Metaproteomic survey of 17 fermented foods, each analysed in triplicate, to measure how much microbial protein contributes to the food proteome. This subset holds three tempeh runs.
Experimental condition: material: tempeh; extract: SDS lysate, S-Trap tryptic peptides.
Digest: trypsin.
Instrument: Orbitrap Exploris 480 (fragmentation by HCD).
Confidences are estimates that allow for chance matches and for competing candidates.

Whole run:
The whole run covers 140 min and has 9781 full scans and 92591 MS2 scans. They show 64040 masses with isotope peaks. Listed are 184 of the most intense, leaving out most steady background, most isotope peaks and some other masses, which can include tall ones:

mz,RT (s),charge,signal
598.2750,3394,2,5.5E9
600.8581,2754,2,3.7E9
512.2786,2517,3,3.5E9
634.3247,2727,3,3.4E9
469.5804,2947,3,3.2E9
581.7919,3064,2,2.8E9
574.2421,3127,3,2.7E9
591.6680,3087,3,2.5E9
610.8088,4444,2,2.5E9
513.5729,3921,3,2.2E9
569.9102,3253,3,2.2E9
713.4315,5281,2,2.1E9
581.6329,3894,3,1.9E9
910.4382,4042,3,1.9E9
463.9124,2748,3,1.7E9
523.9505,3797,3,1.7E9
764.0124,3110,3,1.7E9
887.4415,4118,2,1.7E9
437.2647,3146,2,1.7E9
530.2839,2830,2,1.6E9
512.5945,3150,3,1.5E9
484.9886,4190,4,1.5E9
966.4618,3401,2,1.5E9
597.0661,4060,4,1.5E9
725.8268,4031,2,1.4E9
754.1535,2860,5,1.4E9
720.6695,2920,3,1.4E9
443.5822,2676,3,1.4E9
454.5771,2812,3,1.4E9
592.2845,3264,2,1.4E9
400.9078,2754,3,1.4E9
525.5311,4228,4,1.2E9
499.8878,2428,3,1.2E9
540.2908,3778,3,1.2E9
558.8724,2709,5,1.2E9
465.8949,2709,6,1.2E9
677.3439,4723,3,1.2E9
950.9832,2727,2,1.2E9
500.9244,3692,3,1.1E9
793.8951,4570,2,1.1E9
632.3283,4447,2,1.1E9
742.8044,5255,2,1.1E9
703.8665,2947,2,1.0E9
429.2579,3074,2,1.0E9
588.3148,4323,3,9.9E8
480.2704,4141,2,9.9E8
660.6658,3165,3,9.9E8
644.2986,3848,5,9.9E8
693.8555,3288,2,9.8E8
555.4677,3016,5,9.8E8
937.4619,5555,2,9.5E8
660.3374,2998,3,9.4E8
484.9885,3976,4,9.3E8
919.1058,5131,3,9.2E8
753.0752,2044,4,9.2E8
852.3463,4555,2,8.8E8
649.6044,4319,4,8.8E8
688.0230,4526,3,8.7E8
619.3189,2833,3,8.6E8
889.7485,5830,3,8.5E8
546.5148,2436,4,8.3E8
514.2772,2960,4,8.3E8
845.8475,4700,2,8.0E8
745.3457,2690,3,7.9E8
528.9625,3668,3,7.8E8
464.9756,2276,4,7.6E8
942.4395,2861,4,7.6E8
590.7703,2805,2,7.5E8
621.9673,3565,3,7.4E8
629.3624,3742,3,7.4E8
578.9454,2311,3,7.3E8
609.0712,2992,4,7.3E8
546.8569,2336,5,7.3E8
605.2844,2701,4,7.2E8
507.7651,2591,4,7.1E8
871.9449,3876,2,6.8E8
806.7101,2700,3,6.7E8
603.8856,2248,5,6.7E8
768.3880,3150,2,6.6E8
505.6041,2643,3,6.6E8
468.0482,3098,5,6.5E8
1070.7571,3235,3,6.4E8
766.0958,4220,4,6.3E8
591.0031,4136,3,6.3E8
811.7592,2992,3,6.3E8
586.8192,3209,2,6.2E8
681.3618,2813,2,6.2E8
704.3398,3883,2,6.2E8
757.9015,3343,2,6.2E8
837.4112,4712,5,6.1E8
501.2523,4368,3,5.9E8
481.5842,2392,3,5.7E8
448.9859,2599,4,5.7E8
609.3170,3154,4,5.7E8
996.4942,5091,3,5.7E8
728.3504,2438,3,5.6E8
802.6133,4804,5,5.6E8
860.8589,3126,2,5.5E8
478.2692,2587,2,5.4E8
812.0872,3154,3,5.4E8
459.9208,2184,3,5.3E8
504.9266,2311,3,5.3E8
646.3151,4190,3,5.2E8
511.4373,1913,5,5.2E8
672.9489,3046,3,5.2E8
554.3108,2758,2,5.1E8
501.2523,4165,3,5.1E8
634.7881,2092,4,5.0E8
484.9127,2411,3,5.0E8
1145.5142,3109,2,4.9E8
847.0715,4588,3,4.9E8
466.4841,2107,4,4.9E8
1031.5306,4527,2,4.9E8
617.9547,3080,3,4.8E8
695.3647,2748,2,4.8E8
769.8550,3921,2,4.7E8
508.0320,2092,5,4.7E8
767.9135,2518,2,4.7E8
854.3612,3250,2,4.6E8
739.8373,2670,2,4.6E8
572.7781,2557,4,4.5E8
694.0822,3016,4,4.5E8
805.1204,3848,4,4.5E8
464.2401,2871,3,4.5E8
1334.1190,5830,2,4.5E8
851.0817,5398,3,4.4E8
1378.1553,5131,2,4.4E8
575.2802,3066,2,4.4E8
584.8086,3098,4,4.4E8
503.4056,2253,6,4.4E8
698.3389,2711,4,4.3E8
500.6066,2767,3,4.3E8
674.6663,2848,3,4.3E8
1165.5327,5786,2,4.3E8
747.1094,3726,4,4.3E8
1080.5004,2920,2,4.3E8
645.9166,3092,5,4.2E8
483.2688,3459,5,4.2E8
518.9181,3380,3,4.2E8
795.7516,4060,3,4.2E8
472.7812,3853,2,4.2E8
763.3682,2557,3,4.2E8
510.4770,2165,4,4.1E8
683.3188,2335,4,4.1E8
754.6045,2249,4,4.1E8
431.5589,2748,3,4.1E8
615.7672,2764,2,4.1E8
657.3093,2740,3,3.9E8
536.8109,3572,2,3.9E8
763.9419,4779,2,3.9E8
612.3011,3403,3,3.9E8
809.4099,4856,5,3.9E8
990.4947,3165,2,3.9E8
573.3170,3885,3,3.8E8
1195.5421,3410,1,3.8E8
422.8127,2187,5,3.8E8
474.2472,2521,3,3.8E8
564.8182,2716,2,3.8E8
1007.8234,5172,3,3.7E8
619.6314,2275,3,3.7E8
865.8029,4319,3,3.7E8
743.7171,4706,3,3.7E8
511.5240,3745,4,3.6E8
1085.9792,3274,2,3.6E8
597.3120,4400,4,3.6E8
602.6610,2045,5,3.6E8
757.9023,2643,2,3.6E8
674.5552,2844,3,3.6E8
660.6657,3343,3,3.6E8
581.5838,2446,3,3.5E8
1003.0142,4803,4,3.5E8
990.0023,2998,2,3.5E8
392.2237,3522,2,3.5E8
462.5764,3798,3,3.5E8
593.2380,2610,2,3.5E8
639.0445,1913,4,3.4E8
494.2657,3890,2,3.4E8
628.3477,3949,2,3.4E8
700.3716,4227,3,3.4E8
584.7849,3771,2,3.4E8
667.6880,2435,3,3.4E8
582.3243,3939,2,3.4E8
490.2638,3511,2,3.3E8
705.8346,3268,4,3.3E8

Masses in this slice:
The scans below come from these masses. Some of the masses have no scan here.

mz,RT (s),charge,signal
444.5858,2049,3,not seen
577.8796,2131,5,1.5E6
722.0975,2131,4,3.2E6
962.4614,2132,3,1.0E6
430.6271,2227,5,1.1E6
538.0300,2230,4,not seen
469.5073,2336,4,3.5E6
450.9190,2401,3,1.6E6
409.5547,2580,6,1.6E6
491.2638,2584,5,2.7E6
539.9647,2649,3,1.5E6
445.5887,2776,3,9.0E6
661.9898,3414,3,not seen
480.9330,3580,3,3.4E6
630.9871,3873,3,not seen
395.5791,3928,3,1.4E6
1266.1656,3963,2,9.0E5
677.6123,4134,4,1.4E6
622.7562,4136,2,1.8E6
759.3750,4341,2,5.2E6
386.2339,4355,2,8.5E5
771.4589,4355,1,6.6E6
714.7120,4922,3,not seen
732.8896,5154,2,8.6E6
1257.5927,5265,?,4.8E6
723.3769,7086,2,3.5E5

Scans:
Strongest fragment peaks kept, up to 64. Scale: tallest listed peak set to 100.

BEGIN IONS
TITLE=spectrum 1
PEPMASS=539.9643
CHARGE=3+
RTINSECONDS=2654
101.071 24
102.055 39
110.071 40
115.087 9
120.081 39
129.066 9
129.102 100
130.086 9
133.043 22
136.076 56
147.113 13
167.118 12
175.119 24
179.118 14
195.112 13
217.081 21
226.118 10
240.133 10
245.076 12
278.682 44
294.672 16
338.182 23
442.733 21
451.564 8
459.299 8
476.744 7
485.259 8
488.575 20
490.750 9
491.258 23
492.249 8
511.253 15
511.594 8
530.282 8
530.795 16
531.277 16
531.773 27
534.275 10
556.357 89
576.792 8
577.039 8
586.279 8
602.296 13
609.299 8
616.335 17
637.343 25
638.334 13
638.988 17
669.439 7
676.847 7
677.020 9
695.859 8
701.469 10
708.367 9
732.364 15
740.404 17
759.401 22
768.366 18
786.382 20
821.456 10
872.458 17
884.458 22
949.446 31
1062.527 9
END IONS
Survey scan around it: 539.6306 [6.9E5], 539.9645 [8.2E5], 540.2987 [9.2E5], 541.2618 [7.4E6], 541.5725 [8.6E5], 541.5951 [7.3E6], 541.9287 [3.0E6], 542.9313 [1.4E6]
Matched peaks:
y(1) +R: 175.119
y(4) +GKV: 459.299
y(5) +P: 556.357
y(5)++: 278.682
y(6) +L: 669.439
y(12)++: 695.859
b(5): 602.296
b(7) +PS: 786.382
b(8) +Y: 949.446
b(9) +L: 1062.527
b(9)++: 531.773
b(7)-H2O: 768.366
C(cam) immonium: 133.043
Y immonium: 136.076
Peptide candidates:
1) KVVC[+57.0215]DPSYLPGKVR - very strong

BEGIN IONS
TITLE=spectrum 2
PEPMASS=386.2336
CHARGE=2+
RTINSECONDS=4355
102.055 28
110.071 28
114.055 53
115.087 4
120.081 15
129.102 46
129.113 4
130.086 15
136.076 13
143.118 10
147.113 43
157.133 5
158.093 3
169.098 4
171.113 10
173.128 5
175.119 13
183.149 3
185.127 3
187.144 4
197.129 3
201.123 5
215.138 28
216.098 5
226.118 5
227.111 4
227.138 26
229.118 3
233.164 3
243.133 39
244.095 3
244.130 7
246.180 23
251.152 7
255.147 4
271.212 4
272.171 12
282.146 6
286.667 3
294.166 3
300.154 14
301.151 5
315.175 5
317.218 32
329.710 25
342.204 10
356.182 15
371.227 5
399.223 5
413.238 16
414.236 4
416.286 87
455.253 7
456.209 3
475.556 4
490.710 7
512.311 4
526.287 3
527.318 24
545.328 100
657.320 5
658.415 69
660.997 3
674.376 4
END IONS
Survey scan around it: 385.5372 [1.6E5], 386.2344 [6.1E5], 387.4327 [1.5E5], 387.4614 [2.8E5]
Matched peaks:
y(1) +K: 147.113
y(2) +V: 246.180
y(3) +A: 317.218
y(4) +V: 416.286
y(5) +E: 545.328
y(6) +L: 658.415
y(6)++: 329.710
b(1) +[+42.0106]-A: 114.055
b(2) +L: 227.138
b(3) +E: 356.182
b(4) +V: 455.253
b(5) +A: 526.287
y(1)-H2O: 129.102
y(1)-NH3: 130.086
y(5)-H2O: 527.318
int. VA-CO: 143.118
int. VA: 171.113
int. EV-CO: 201.123
int. LE-CO: 215.138
int. EV: 229.118
int. LE: 243.133
int. EVA-H2O: 282.146
int. EVA: 300.154
int. LEV: 342.204
int. EVAV: 399.223
int. LEVA: 413.238
E immonium: 102.055
Peptide candidates:
1) [+42.0106]-ALEVAVK - very strong

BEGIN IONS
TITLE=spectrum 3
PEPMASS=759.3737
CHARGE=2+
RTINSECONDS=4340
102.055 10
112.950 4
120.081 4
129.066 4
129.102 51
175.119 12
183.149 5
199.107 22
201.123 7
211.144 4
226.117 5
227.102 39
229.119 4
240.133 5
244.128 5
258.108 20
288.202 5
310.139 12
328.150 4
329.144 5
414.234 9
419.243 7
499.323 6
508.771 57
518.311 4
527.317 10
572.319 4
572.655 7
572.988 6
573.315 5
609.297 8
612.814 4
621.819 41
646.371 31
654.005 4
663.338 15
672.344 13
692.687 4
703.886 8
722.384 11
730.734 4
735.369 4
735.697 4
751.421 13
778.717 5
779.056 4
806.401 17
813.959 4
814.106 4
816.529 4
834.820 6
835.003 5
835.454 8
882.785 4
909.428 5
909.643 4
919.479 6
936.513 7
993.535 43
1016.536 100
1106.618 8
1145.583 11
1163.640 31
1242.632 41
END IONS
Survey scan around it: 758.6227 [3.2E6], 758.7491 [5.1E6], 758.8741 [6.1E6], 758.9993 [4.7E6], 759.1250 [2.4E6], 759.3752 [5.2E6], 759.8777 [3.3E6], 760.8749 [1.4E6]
Matched peaks:
y(1) +R: 175.119
y(2) +L: 288.202
y(3) +M: 419.243
y(4) +V: 518.311
y(5) +Q: 646.371
y(6) +C[+57.0215]: 806.401
y(7) +L: 919.479
y(8) +P: 1016.536
y(8)++: 508.771
y(9) +E: 1145.583
y(10) +P: 1242.632
y(10)++: 621.819
y(11)++ +T: 672.344
y(10)-H2O++: 612.814
y(11)-H2O++: 663.338
b(3)-H2O: 258.108
int. PL-CO: 183.149
int. TP: 199.107
int. PL: 211.144
int. PE: 227.102
int. TPE-H2O: 310.139
int. TPE: 328.150
E immonium: 102.055
Peptide candidates:
1) SSTPEPLC[+57.0215]QVMLR - very strong

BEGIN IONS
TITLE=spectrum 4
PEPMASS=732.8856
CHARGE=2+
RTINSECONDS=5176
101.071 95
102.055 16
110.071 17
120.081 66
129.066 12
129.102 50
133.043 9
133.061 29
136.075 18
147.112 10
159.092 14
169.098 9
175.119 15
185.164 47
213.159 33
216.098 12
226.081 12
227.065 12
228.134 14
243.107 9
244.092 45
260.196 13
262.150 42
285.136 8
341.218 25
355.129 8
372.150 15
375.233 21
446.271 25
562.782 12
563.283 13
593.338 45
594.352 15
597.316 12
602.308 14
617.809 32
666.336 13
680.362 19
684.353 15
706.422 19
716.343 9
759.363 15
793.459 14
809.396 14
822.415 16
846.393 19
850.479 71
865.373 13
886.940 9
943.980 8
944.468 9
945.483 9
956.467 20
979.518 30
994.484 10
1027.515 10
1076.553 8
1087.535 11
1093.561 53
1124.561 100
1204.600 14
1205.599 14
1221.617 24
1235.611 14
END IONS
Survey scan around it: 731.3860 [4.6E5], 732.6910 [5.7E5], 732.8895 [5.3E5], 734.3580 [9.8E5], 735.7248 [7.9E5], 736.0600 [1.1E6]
Matched peaks:
y(1) +K: 147.112
y(2) +L: 260.196
y(5) +AFD: 593.338
y(6) +S: 680.362
y(7) +E: 809.396
y(8) +F: 956.467
y(9) +A: 1027.515
y(10) +P: 1124.561
y(10)++: 562.782
b(2) +IV: 213.159
b(3) +Q: 341.218
b(11): 1205.599
y(1)-H2O: 129.102
y(11)-NH3: 1235.611
y(11)-H2O++: 617.809
a(2): 185.164
Q immonium: 101.071
E immonium: 102.055
F immonium: 120.081
y(10)++ M+1: 563.283
Peptide candidates:
1) IVQPAFESAFDLK - very strong

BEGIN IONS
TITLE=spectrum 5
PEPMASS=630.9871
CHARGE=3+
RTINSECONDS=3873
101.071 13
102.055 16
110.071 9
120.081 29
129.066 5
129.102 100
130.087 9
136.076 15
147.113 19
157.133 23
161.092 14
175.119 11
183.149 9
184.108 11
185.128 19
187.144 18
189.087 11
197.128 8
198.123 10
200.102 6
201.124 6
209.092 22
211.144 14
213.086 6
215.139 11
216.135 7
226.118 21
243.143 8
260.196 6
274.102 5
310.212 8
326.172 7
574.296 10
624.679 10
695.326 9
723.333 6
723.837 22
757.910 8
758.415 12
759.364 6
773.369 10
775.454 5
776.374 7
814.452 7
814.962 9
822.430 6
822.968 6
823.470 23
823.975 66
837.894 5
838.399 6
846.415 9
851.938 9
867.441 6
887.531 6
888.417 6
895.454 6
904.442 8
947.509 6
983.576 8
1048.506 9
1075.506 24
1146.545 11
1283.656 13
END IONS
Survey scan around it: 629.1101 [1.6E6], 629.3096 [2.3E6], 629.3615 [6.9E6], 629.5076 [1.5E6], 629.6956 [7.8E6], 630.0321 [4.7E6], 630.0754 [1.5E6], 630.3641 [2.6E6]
Matched peaks:
y(1) +K: 147.113
y(2) +L: 260.196
y(7): 867.441
y(11): 1283.656
y(15)++: 851.938
y(16)++ +S: 895.454
b(2) +TS: 189.087
y(1)-H2O: 129.102
y(1)-NH3: 130.087
b(8)-NH3: 759.364
a(2): 161.092
E immonium: 102.055
F immonium: 120.081
Y immonium: 136.076
Peptide candidates:
1) TSGFSKPAFTSEEVYLK - strong

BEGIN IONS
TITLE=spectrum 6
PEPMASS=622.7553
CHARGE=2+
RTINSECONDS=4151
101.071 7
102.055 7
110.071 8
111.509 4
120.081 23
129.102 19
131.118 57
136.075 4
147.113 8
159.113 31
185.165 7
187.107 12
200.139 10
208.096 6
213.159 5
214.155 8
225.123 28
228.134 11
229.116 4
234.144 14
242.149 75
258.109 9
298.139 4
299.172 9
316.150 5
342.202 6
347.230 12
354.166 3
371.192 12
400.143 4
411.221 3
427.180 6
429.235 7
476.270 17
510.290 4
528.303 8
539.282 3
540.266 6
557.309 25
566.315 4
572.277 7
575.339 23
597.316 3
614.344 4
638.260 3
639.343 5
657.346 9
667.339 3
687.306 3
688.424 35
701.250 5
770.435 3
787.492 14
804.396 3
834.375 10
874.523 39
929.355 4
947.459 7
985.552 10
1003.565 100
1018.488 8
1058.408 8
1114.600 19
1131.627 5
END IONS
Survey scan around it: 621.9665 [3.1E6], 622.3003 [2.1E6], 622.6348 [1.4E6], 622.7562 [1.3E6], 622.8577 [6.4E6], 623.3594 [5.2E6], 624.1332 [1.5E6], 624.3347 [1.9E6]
Matched peaks:
y(3) +HED: 400.143
y(5) +WD: 701.250
y(7) +DI: 929.355
y(8) +E: 1058.408
b(2) +SV: 187.107
b(3) +E: 316.150
b(3)-H2O: 298.139
a(2): 159.113
E immonium: 102.055
H immonium: 110.071
Peptide candidates:
1) SVEDIWDHED - strong
2) SVEIDWDHED - very weak
The order of two neighbouring residues is in doubt.
Further peaks fit a co-eluting peptide: LQESVIVEISK [z=2] - y(1) 147.113, y(2) 234.144, b(2) 242.149, y(3) 347.230, b(3) 371.192, y(4) 476.270, y(5) 575.339, y(6) 688.424, y(7) 787.492, y(8) 874.523, y(9) 1003.565, y(10) 1131.627

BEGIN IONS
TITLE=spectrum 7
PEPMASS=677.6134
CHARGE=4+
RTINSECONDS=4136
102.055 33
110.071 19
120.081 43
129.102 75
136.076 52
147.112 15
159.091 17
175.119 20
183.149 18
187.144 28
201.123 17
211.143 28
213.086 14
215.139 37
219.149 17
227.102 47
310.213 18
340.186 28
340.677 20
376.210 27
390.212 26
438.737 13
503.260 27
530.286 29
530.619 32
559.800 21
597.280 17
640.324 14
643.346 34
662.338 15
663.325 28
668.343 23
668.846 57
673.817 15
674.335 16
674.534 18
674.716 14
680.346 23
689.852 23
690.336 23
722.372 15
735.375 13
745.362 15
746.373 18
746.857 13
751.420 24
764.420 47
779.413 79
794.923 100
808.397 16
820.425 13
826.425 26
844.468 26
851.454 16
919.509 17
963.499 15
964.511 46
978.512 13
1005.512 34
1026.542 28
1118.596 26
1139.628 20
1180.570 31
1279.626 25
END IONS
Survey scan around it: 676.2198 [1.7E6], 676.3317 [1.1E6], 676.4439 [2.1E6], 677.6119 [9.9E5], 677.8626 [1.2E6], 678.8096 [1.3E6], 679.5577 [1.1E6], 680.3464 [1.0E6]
Matched peaks:
y(1) +K: 147.112
y(9): 978.512
y(11) +SD: 1180.570
y(12) +V: 1279.626
y(12)++: 640.324
y(13)++ +V: 689.852
y(15)++ +PL: 794.923
y(15)+++: 530.286
y(16)++ +L: 851.454
y(18)++ +PE: 964.511
y(18)+++: 643.346
b(6): 680.346
b(6)++: 340.677
b(7) +V: 779.413
b(7)++: 390.212
b(8)++ +P: 438.737
b(9) +E: 1005.512
b(9)++: 503.260
b(10) +L: 1118.596
b(10)++: 559.800
b(23)+++: 820.425
y(1)-H2O: 129.102
b(6)-H2O: 662.338
b(6)-NH3: 663.325
a(7): 751.420
int. LP-CO: 183.149
int. LP: 211.143
int. PE: 227.102
int. PLV: 310.213
int. PEL: 340.186
E immonium: 102.055
H immonium: 110.071
y(15)+++ M+1: 530.619
Peptide candidates:
1) GHRIESVPELPLVVSDSAESVEKTK as its M+1 isotope - strong

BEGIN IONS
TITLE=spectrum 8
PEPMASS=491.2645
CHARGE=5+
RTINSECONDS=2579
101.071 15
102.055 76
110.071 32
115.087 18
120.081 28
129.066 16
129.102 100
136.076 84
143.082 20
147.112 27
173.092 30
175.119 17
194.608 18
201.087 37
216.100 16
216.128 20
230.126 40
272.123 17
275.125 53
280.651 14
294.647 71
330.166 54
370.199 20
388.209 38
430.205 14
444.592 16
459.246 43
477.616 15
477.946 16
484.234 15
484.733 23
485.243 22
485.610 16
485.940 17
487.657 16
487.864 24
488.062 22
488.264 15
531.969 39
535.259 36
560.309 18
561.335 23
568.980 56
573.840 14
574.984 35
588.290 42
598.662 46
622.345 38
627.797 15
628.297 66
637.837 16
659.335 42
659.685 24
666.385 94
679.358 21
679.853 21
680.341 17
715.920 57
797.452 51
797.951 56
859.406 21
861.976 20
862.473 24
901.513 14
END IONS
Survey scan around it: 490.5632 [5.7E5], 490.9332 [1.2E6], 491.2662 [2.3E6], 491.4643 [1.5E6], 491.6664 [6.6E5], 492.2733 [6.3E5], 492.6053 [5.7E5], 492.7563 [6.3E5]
Matched peaks:
y(1) +K: 147.112
y(5): 561.335
y(10)++: 573.840
y(12)++ +GQ: 666.385
y(12)+++: 444.592
y(13)++ +V: 715.920
y(13)+++: 477.616
y(14)++ +Y: 797.452
y(14)+++: 531.969
y(15)++ +E: 861.976
y(15)+++: 574.984
y(16)+++ +A: 598.662
y(17)+++ +A: 622.345
b(2) +HH: 275.125
b(3) +L: 388.209
b(3)++: 194.608
b(4) +A: 459.246
b(4)++: 230.126
b(5) +E: 588.290
b(5)++: 294.647
b(6)++ +A: 330.166
b(8) +AE: 859.406
b(8)++: 430.205
y(1)-H2O: 129.102
b(3)-H2O: 370.199
prec-H2O^5: 487.657
prec-NH3^5: 487.864
int. AA-CO: 115.087
int. AA: 143.082
int. AE-CO: 173.092
int. AE: 201.087
int. AEA: 272.123
Q immonium: 101.071
E immonium: 102.055
H immonium: 110.071
Y immonium: 136.076
y(13)+++ M+1: 477.946
prec-NH3^5 M+1: 488.062
prec-NH3^5 M+2: 488.264
y(14)++ M+1: 797.951
y(15)++ M+1: 862.473
Peptide candidates:
1) HHLAEAAEYVGQKTKEVGQKTK - very strong

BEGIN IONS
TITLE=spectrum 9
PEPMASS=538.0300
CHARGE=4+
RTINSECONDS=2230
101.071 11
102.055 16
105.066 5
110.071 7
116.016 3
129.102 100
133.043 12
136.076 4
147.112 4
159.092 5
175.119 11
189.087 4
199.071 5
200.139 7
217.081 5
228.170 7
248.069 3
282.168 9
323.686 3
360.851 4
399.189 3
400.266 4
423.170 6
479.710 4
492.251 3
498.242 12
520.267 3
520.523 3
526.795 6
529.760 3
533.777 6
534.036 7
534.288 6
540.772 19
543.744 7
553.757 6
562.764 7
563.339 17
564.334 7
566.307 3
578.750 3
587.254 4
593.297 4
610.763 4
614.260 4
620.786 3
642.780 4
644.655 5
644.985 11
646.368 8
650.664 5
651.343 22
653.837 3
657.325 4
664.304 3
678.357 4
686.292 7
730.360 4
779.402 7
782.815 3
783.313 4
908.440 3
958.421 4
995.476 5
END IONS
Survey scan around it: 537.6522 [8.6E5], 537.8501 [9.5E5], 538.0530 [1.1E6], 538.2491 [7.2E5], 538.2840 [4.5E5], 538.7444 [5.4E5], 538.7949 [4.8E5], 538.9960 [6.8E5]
Matched peaks:
y(1) +R: 175.119
y(8)++: 526.795
y(11)++ +EYD: 730.360
y(15)+++: 650.664
b(2) +AK: 200.139
y(10)-NH3++: 657.325
prec-NH3++++: 533.777
Q immonium: 101.071
E immonium: 102.055
H immonium: 110.071
Y immonium: 136.076
Peptide candidates:
1) AKQYAKEYDHQEKELIR - strong

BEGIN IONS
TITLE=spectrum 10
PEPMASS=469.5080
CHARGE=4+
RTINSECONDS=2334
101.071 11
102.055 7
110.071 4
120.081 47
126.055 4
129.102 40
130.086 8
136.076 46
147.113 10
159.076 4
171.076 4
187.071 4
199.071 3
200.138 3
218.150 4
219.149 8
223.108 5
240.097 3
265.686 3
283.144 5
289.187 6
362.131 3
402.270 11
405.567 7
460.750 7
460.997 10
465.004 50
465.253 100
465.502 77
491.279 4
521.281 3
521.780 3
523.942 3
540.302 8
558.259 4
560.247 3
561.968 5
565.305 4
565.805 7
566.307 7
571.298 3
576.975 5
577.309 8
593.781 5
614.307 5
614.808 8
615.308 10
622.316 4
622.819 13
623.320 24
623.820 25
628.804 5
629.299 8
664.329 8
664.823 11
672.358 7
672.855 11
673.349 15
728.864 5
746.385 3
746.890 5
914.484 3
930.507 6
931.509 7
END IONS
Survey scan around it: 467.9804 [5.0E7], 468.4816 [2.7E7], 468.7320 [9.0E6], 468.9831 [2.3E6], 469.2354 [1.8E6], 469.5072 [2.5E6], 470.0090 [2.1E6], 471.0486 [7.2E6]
Matched peaks:
y(1) +K: 147.113
y(2) +A: 218.150
y(3) +A: 289.187
y(4) +L: 402.270
y(5)++ +K: 265.686
y(12)+++: 405.567
y(14)+++ +KE: 491.279
y(15)+++ +F: 540.302
b(16)+++: 576.975
y(1)-H2O: 129.102
y(1)-NH3: 130.086
y(2)-H2O: 200.138
b(2)-NH3: 240.097
b(9)-NH3++: 558.259
b(10)-NH3++: 593.781
b(11)-H2O++: 628.804
b(11)-NH3++: 629.299
b(12)-H2O++: 664.329
b(13)-NH3++: 728.864
a(1): 101.071
prec-H2O++++: 465.004
prec-NH3++++: 465.253
E immonium: 102.055
F immonium: 120.081
prec-NH3++++ M+1: 465.502
b(16)+++ M+1: 577.309
Peptide candidates:
1) QQFKEDRAEAAAKLAAK - very strong

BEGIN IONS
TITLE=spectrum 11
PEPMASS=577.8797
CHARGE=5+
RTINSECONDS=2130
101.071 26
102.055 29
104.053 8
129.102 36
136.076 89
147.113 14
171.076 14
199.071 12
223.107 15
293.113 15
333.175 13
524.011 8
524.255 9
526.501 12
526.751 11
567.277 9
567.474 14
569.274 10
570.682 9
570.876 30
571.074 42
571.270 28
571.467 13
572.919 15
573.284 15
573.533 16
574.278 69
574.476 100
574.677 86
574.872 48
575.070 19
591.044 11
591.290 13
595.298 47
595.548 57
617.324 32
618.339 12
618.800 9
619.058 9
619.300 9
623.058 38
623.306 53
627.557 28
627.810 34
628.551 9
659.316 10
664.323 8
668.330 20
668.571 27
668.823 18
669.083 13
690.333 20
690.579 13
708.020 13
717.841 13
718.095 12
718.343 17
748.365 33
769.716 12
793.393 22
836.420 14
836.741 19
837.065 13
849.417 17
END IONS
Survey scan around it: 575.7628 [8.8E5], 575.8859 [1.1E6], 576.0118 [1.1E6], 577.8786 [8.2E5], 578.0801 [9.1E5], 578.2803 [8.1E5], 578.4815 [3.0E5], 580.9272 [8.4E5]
Matched peaks:
y(1) +K: 147.113
y(3) +GE: 333.175
y(6) +GNI: 617.324
y(7) +M: 748.365
y(8) +T: 849.417
y(19)+++: 708.020
y(21)+++ +GQ: 769.716
y(22)+++ +A: 793.393
y(23)+++ +E: 836.420
y(1)-H2O: 129.102
b(2)-NH3: 199.071
a(1): 101.071
prec-H2O^5: 574.278
prec-NH3^5: 574.476
E immonium: 102.055
M immonium: 104.053
Y immonium: 136.076
prec-NH3^5 M+1: 574.677
prec-NH3^5 M+2: 574.872
prec-NH3^5 M+3: 575.070
Peptide candidates:
1) QSYEAGQTKGRTEEKTNQTMGNIGEK - strong

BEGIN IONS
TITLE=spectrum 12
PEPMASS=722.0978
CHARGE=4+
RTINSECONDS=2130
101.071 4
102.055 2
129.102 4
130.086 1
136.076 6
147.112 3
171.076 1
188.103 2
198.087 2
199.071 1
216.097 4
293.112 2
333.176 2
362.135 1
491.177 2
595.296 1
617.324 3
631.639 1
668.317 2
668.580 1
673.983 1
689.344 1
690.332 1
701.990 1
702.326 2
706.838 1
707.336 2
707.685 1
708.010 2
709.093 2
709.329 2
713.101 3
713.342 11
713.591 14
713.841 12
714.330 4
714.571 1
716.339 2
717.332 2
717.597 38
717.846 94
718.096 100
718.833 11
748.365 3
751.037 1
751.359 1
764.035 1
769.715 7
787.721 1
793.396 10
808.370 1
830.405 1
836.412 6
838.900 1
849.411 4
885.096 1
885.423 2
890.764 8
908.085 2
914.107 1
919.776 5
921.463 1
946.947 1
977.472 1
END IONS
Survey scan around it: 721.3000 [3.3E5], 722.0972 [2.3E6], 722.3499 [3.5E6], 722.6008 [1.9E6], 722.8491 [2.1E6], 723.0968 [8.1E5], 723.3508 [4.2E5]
Same neutral mass as scan 11, in a different charge state and at about the same time. The peaks in common include scan 11's y(1), y(3), y(6), y(7), y(8), y(21)+++, y(22)+++ and y(23)+++.
Matched peaks:
y(1) +K: 147.112
y(3) +GE: 333.176
y(6) +GNI: 617.324
y(7) +M: 748.365
y(8) +T: 849.411
y(9) +Q: 977.472
y(17)++: 946.947
y(17)+++: 631.639
y(21)+++: 769.715
y(22)+++ +A: 793.396
y(23)+++ +E: 836.412
y(24)+++ +Y: 890.764
y(25)+++ +S: 919.776
b(2) +QS: 216.097
b(13)++: 718.833
b(19)+++: 713.342
y(1)-H2O: 129.102
y(1)-NH3: 130.086
y(13)-H2O++: 716.339
b(2)-H2O: 198.087
b(2)-NH3: 199.071
b(3)-NH3: 362.135
b(4)-NH3: 491.177
b(15)-NH3++: 838.900
a(1): 101.071
a(2): 188.103
prec-H2O++++: 717.597
prec-NH3++++: 717.846
int. YE: 293.112
E immonium: 102.055
Y immonium: 136.076
prec-NH3++++ M+1: 718.096
Peptide candidates:
1) QSYEAGQTKGRTEEKTNQTMGNIGEK - very strong

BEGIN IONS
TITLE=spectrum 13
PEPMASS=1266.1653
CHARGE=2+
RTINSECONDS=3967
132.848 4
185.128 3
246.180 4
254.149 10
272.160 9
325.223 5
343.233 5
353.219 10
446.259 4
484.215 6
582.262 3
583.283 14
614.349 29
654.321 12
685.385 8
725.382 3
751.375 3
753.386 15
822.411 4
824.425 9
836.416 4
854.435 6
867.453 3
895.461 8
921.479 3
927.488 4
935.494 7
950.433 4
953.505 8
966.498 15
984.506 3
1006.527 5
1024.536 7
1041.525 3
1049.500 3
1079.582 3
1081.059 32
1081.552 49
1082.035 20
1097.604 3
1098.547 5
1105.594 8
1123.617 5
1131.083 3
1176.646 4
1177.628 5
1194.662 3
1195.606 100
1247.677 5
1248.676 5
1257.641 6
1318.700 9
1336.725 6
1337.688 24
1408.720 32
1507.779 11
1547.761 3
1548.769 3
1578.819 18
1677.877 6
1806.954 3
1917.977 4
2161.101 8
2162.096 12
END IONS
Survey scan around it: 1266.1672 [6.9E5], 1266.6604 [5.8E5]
Matched peaks:
y(2) +VK: 246.180
y(4) +AE: 446.259
y(6) +PA: 614.349
y(7) +A: 685.385
y(11): 927.488
y(12) +G: 984.506
y(13) +G: 1041.525
y(14) +G: 1098.547
y(15) +P: 1195.606
y(17) +AA: 1337.688
y(18) +A: 1408.720
y(19) +V: 1507.779
y(20) +A: 1578.819
y(21) +V: 1677.877
y(28): 2161.101
y(28)++: 1081.059
b(2) +LA: 185.128
b(3) +S: 272.160
b(11): 854.435
b(12) +V: 953.505
b(13) +A: 1024.536
b(14) +V: 1123.617
b(15) +A: 1194.662
b(17) +AA: 1336.725
b(26): 1917.977
y(12)-H2O: 966.498
b(3)-H2O: 254.149
b(4)-H2O: 353.219
b(11)-H2O: 836.416
b(12)-H2O: 935.494
b(13)-H2O: 1006.527
b(14)-H2O: 1105.594
b(15)-H2O: 1176.646
b(16)-H2O: 1247.677
b(17)-H2O: 1318.700
prec-NH3++: 1257.641
y(28)++ M+1: 1081.552
b(16)-H2O M+1: 1248.676
y(28) M+1: 2162.096
Peptide candidates:
1) LASVPSGGGGAVAVAAAPGGGGGGAAPAAEVK - very strong

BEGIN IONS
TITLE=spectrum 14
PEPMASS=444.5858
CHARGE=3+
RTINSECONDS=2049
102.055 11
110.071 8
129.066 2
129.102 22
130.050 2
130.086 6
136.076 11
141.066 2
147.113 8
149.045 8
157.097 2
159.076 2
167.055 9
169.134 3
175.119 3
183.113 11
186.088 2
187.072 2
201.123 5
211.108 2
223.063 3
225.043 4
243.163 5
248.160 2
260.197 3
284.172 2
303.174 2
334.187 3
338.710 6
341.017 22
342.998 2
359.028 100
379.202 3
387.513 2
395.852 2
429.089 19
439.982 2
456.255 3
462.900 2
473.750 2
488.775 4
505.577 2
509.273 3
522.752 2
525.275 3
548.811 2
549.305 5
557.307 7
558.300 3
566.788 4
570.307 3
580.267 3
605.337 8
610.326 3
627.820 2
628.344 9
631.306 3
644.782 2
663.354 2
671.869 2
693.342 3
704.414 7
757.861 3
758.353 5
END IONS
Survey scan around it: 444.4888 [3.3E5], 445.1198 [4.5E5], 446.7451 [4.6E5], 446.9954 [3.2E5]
Matched peaks:
y(1) +K: 147.113
y(2) +H: 284.172
y(4) +TA: 456.255
y(5) +T: 557.307
y(6) +A: 628.344
b(3) +PVH: 334.187
b(6) +LTG: 605.337
b(6)++: 303.174
b(7) +V: 704.414
y(1)-H2O: 129.102
y(1)-NH3: 130.086
y(6)-H2O: 610.326
a(2): 169.134
H immonium: 110.071
Peptide candidates:
1) PVHLTGVATTAHK - very strong

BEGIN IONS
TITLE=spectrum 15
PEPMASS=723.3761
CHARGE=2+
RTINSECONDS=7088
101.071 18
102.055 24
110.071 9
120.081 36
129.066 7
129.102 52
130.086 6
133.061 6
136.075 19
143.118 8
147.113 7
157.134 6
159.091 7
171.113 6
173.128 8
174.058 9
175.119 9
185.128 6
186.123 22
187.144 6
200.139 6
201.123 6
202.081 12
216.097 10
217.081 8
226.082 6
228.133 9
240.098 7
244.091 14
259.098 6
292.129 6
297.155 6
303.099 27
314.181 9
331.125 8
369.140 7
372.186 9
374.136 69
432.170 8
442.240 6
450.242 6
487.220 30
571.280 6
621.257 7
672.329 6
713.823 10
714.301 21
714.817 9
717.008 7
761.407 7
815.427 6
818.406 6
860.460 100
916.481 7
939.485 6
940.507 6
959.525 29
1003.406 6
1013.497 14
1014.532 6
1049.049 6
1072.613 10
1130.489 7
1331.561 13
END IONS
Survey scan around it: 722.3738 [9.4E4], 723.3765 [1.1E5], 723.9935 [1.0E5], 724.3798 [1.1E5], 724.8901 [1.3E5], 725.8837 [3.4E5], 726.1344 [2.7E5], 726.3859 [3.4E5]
Matched peaks:
y(1) +R: 175.119
y(3) +FQ: 450.242
y(7): 860.460
y(8) +V: 959.525
y(9) +I: 1072.613
b(1) +[+42.0106]-M: 174.058
b(2) +E: 303.099
b(3) +A: 374.136
b(4) +I: 487.220
Q immonium: 101.071
E immonium: 102.055
F immonium: 120.081
Peptide candidates:
1) [+42.0106]-MEAIVPVVDFQR - very strong

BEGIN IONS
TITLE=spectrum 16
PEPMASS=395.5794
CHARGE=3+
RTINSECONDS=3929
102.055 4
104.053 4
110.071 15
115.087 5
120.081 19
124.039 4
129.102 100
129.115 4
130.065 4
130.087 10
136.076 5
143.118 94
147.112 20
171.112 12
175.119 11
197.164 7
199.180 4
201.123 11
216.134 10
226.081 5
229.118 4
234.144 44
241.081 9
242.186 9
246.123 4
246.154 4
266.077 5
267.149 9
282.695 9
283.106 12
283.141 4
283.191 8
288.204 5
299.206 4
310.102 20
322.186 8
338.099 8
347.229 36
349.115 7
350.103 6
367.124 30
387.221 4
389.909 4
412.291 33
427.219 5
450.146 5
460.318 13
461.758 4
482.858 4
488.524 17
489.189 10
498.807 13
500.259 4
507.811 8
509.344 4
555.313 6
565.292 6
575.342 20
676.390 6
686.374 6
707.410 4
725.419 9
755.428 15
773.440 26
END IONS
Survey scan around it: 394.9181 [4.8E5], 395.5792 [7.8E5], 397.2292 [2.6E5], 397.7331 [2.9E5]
Matched peaks:
y(1) +K: 147.112
y(2) +S: 234.144
y(3) +I: 347.229
y(4) +I: 460.318
y(5) +D: 575.342
y(6) +T: 676.390
y(7) +P: 773.440
y(7)++: 387.221
y(9)++ +KL: 507.811
b(2) +GI: 171.112
b(3) +K: 299.206
b(4) +L: 412.291
b(5) +P: 509.344
b(7) +TD: 725.419
y(1)-H2O: 129.102
y(1)-NH3: 130.087
y(2)-H2O: 216.134
y(7)-H2O: 755.428
y(9)-H2O++: 498.807
b(7)-H2O: 707.410
a(2): 143.118
prec-NH3+++: 389.909
int. IS: 201.123
int. DI: 229.118
int. IK: 242.186
int. LPTD: 427.219
Peptide candidates:
1) GIKLPTDIISK - weak
2) GIKLPTDILSK - weak
The sequence fits with Ile and with Leu.

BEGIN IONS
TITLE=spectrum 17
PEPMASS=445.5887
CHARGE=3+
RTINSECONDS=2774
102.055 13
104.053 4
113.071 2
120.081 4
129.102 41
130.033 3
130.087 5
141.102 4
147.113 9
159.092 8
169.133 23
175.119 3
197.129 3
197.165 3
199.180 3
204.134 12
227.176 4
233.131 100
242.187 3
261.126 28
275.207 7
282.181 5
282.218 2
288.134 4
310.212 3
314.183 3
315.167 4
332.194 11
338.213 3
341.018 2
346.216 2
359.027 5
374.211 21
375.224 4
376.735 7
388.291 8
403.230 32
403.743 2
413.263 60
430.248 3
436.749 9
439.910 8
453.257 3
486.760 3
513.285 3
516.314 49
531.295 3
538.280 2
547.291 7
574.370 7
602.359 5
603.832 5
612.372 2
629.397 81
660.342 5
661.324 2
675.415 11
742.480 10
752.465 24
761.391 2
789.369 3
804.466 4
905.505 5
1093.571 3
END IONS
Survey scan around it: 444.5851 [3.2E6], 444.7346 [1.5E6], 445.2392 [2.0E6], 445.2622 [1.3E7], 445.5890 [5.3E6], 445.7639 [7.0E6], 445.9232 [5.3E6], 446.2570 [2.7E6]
Matched peaks:
y(1) +K: 147.113
y(2) +K: 275.207
y(3) +L: 388.291
y(4) +W: 574.370
y(5) +T: 675.415
y(5)++: 338.213
y(6) +E: 804.466
y(7) +T: 905.505
y(7)++: 453.257
y(9) +GM: 1093.571
y(9)++: 547.291
y(10)++ +I: 603.832
b(2) +KI: 242.187
b(4) +GM: 430.248
b(5) +T: 531.295
b(6) +E: 660.342
b(7) +T: 761.391
y(1)-H2O: 129.102
y(1)-NH3: 130.087
y(9)-H2O++: 538.280
b(3)-NH3: 282.181
b(3)-H2O++: 141.102
b(5)-H2O: 513.285
prec-NH3+++: 439.910
E immonium: 102.055
M immonium: 104.053
W immonium: 159.092
Peptide candidates:
1) KIGMTETWLKK - very strong

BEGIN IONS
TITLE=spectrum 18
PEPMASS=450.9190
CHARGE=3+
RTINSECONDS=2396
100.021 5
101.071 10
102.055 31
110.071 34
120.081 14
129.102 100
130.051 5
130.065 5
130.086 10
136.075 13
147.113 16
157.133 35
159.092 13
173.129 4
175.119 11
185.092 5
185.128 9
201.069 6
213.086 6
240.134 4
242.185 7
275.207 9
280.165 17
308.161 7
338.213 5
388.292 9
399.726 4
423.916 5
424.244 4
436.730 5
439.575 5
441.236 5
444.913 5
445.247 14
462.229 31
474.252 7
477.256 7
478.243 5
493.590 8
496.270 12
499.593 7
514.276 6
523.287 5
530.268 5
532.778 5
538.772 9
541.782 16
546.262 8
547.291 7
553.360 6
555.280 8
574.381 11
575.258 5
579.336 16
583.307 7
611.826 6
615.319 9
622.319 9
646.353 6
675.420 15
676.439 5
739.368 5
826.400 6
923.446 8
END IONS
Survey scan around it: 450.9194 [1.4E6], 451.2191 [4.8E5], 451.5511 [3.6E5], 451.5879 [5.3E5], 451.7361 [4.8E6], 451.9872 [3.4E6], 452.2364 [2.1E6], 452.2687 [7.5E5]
Against scan 17, the neutral mass is about 15.99 Da heavier. Shared peaks include that scan's b(2), y(1), y(2), y(3), y(5) and y(5)++. Shifted by that mass, divided by the ion's charge: scan 17's b(5) to 547.291, y(9)++ to 555.280, y(10)++ to 611.826.
Matched peaks:
y(1) +K: 147.113
y(2) +K: 275.207
y(3) +L: 388.292
y(5) +TW: 675.420
y(5)++: 338.213
y(9)++: 555.280
y(10)++ +I: 611.826
b(2) +KI: 242.185
b(5) +GM[+15.9949]T: 547.291
b(9)++: 538.772
y(1)-H2O: 129.102
y(1)-NH3: 130.086
y(9)-CH4SO++: 523.287
b(5)-NH3: 530.268
prec-H2O+++: 444.913
prec-NH3+++: 445.247
E immonium: 102.055
W immonium: 159.092
Peptide candidates:
1) KIGM[+15.9949]TETWLKK - very strong

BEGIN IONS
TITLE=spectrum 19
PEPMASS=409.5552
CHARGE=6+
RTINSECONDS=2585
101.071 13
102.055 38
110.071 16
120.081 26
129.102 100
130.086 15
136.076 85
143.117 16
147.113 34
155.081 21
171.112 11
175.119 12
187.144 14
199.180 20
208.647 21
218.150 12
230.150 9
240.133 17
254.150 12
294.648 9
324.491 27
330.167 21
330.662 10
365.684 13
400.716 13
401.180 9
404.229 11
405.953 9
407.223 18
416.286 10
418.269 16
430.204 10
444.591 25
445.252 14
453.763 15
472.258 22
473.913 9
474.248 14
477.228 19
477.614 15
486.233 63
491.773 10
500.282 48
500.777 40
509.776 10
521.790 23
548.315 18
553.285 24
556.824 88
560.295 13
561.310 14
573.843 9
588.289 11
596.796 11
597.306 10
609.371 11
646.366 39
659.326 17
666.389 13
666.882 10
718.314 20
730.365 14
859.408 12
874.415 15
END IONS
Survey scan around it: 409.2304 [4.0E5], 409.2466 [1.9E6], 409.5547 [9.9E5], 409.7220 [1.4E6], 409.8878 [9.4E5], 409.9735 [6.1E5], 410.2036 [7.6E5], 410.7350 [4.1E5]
Same neutral mass as scan 8, at another charge and at about the same time. The peaks in common include that scan's b(6)++, b(8), b(8)++, y(1), y(10)++, y(12)++, y(12)+++ and y(13)+++.
Matched peaks:
y(1) +K: 147.113
y(10)++: 573.843
y(12)++ +GQ: 666.389
y(12)+++: 444.591
y(13)+++ +V: 477.614
b(5): 588.289
b(5)++: 294.648
b(6) +A: 659.326
b(6)++: 330.167
b(7) +A: 730.365
b(7)++: 365.684
b(8) +E: 859.408
b(8)++: 430.204
y(1)-H2O: 129.102
y(1)-NH3: 130.086
y(2)-H2O: 230.150
a(5): 560.295
Q immonium: 101.071
E immonium: 102.055
H immonium: 110.071
Y immonium: 136.076
Peptide candidates:
1) HHLAEAAEYVGQKTKEVGQKTK - strong

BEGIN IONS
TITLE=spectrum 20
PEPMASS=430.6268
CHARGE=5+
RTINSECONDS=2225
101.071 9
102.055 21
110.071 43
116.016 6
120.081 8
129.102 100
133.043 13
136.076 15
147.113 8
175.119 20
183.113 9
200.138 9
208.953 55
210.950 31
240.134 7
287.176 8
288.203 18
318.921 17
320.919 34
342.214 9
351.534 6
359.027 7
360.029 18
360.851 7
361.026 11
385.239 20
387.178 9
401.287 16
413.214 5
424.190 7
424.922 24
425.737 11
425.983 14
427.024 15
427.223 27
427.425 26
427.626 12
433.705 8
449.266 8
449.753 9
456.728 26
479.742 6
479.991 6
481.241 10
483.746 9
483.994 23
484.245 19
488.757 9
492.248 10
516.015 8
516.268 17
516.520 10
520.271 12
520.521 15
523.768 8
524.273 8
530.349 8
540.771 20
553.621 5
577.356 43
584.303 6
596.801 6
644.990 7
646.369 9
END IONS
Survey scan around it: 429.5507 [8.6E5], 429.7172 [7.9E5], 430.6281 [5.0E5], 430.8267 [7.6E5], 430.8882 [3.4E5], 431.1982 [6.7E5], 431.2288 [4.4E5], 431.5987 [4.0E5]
Matched peaks:
y(1) +R: 175.119
y(2) +I: 288.203
y(3) +L: 401.287
y(8)+++: 351.534
y(9)++ +D: 584.303
y(13)+++: 553.621
b(2) +AK: 200.138
y(7)-H2O++: 449.266
y(7)-NH3++: 449.753
b(2)-NH3: 183.113
prec-H2O^5: 427.024
prec-NH3^5: 427.223
int. YAKE: 492.248
Q immonium: 101.071
E immonium: 102.055
H immonium: 110.071
Y immonium: 136.076
prec-NH3^5 M+1: 427.425
prec-NH3^5 M+2: 427.626
Peptide candidates:
1) AKQYAKEYDHQEKELIR - strong

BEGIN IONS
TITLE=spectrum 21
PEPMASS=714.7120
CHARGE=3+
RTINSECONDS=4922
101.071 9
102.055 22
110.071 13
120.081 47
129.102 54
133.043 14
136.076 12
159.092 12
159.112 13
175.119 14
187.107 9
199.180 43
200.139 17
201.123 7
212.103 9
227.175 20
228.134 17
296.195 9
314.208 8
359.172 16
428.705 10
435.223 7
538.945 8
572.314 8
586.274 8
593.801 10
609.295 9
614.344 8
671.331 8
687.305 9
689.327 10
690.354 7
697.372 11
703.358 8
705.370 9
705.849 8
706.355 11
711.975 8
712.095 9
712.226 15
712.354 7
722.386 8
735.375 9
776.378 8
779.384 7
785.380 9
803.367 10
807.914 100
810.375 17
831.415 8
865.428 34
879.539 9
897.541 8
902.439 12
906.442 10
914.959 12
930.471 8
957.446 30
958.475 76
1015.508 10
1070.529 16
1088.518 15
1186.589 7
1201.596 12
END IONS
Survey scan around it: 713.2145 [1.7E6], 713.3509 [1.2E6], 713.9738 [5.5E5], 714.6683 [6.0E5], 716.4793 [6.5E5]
Matched peaks:
y(1) +R: 175.119
y(14)++: 807.914
y(15)++ +D: 865.428
y(16)++ +V: 914.959
y(17)++ +S: 958.475
b(2) +LL: 227.175
b(3) +S: 314.208
y(16)-NH3++: 906.442
b(3)-H2O: 296.195
a(2): 199.180
E immonium: 102.055
Y immonium: 136.076
Peptide candidates:
1) LLSVDPLNYDDAPVEGIRR - strong

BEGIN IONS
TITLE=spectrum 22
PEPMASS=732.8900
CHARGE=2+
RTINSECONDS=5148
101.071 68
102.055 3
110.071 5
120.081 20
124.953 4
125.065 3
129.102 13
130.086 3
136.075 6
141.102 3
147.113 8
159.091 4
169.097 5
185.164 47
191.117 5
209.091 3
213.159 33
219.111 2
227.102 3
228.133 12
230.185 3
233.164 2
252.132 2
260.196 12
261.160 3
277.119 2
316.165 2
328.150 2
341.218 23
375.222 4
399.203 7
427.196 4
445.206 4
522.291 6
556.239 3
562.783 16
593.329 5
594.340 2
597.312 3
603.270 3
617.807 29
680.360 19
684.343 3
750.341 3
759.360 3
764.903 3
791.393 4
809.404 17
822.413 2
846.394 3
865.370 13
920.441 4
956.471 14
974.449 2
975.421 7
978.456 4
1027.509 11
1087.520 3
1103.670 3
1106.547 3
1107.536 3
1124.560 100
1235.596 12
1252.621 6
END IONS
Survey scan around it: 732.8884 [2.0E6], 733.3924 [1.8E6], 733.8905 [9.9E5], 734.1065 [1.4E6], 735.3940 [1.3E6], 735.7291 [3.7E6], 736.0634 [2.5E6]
Same precursor as scan 4 and at about the same time. The peaks in common include scan 4's y(2), y(5), y(6), y(7), y(8), y(9), y(10) and y(10)++.
Matched peaks:
y(1) +K: 147.113
y(2) +L: 260.196
y(3) +D: 375.222
y(4) +F: 522.291
y(5) +A: 593.329
y(6) +S: 680.360
y(7) +E: 809.404
y(8) +F: 956.471
y(9) +A: 1027.509
y(10) +P: 1124.560
y(10)++: 562.783
y(11) +Q: 1252.621
b(2) +IV: 213.159
b(3) +Q: 341.218
y(1)-H2O: 129.102
y(1)-NH3: 130.086
y(7)-H2O: 791.393
y(10)-H2O: 1106.547
y(10)-NH3: 1107.536
y(11)-NH3: 1235.596
y(11)-H2O++: 617.807
a(2): 185.164
int. PA-CO: 141.102
int. PA: 169.097
int. AF-CO: 191.117
int. AF: 219.111
int. VQ: 228.133
int. FE: 277.119
int. PAF: 316.165
int. PAFE: 445.206
Q immonium: 101.071
E immonium: 102.055
F immonium: 120.081
Peptide candidates:
1) IVQPAFESAFDLK - very strong

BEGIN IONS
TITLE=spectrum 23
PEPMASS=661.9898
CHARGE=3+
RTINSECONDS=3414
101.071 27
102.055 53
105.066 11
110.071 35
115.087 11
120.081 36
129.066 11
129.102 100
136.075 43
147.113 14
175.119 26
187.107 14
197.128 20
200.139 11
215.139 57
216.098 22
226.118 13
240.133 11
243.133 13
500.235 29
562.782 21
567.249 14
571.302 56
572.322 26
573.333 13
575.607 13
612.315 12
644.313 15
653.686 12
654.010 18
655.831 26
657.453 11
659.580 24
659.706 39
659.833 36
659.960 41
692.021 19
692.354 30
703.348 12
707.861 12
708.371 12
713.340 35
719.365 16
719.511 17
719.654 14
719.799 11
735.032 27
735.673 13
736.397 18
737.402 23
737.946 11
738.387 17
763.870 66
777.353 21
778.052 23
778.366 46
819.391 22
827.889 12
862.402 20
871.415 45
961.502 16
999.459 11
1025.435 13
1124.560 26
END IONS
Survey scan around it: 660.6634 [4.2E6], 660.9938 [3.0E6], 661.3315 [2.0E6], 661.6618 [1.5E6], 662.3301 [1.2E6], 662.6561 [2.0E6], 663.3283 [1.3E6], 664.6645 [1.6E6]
Matched peaks:
y(1) +R: 175.119
y(8): 961.502
y(9) +Y: 1124.560
y(9)++: 562.782
y(10)++ +V: 612.315
y(11)++ +S: 655.831
y(12)++ +D: 713.340
y(13)++ +T: 763.870
y(14)++ +Q: 827.889
y(15)++ +S: 871.415
b(2) +EL: 243.133
y(14)-NH3++: 819.391
y(15)-H2O++: 862.402
a(1): 102.055
a(2): 215.139
Q immonium: 101.071
Y immonium: 136.075
Peptide candidates:
1) ELSQTDSVYDTEKLAER - very strong

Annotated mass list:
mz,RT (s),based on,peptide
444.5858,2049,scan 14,PVHLTGVATTAHK
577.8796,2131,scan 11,QSYEAGQTKGRTEEKTNQTMGNIGEK
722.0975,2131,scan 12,QSYEAGQTKGRTEEKTNQTMGNIGEK
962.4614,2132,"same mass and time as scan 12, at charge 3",QSYEAGQTKGRTEEKTNQTMGNIGEK
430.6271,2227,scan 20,AKQYAKEYDHQEKELIR
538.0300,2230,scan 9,AKQYAKEYDHQEKELIR
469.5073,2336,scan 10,QQFKEDRAEAAAKLAAK
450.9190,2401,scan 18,KIGM[+15.9949]TETWLKK
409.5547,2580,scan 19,HHLAEAAEYVGQKTKEVGQKTK
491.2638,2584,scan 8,HHLAEAAEYVGQKTKEVGQKTK
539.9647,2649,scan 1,KVVC[+57.0215]DPSYLPGKVR
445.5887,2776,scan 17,KIGMTETWLKK
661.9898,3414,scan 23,ELSQTDSVYDTEKLAER
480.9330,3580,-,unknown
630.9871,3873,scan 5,TSGFSKPAFTSEEVYLK
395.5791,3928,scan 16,GIKLPTDIISK (I or L uncertain)
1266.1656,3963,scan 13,LASVPSGGGGAVAVAAAPGGGGGGAAPAAEVK
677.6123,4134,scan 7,GHRIESVPELPLVVSDSAESVEKTK as its M+1 isotope
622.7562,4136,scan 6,SVEDIWDHED
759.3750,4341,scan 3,SSTPEPLC[+57.0215]QVMLR
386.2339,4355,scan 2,[+42.0106]-ALEVAVK
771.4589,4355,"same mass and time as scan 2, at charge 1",[+42.0106]-ALEVAVK
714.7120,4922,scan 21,LLSVDPLNYDDAPVEGIRR
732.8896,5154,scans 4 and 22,IVQPAFESAFDLK
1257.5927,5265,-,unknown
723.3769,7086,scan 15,[+42.0106]-MEAIVPVVDFQR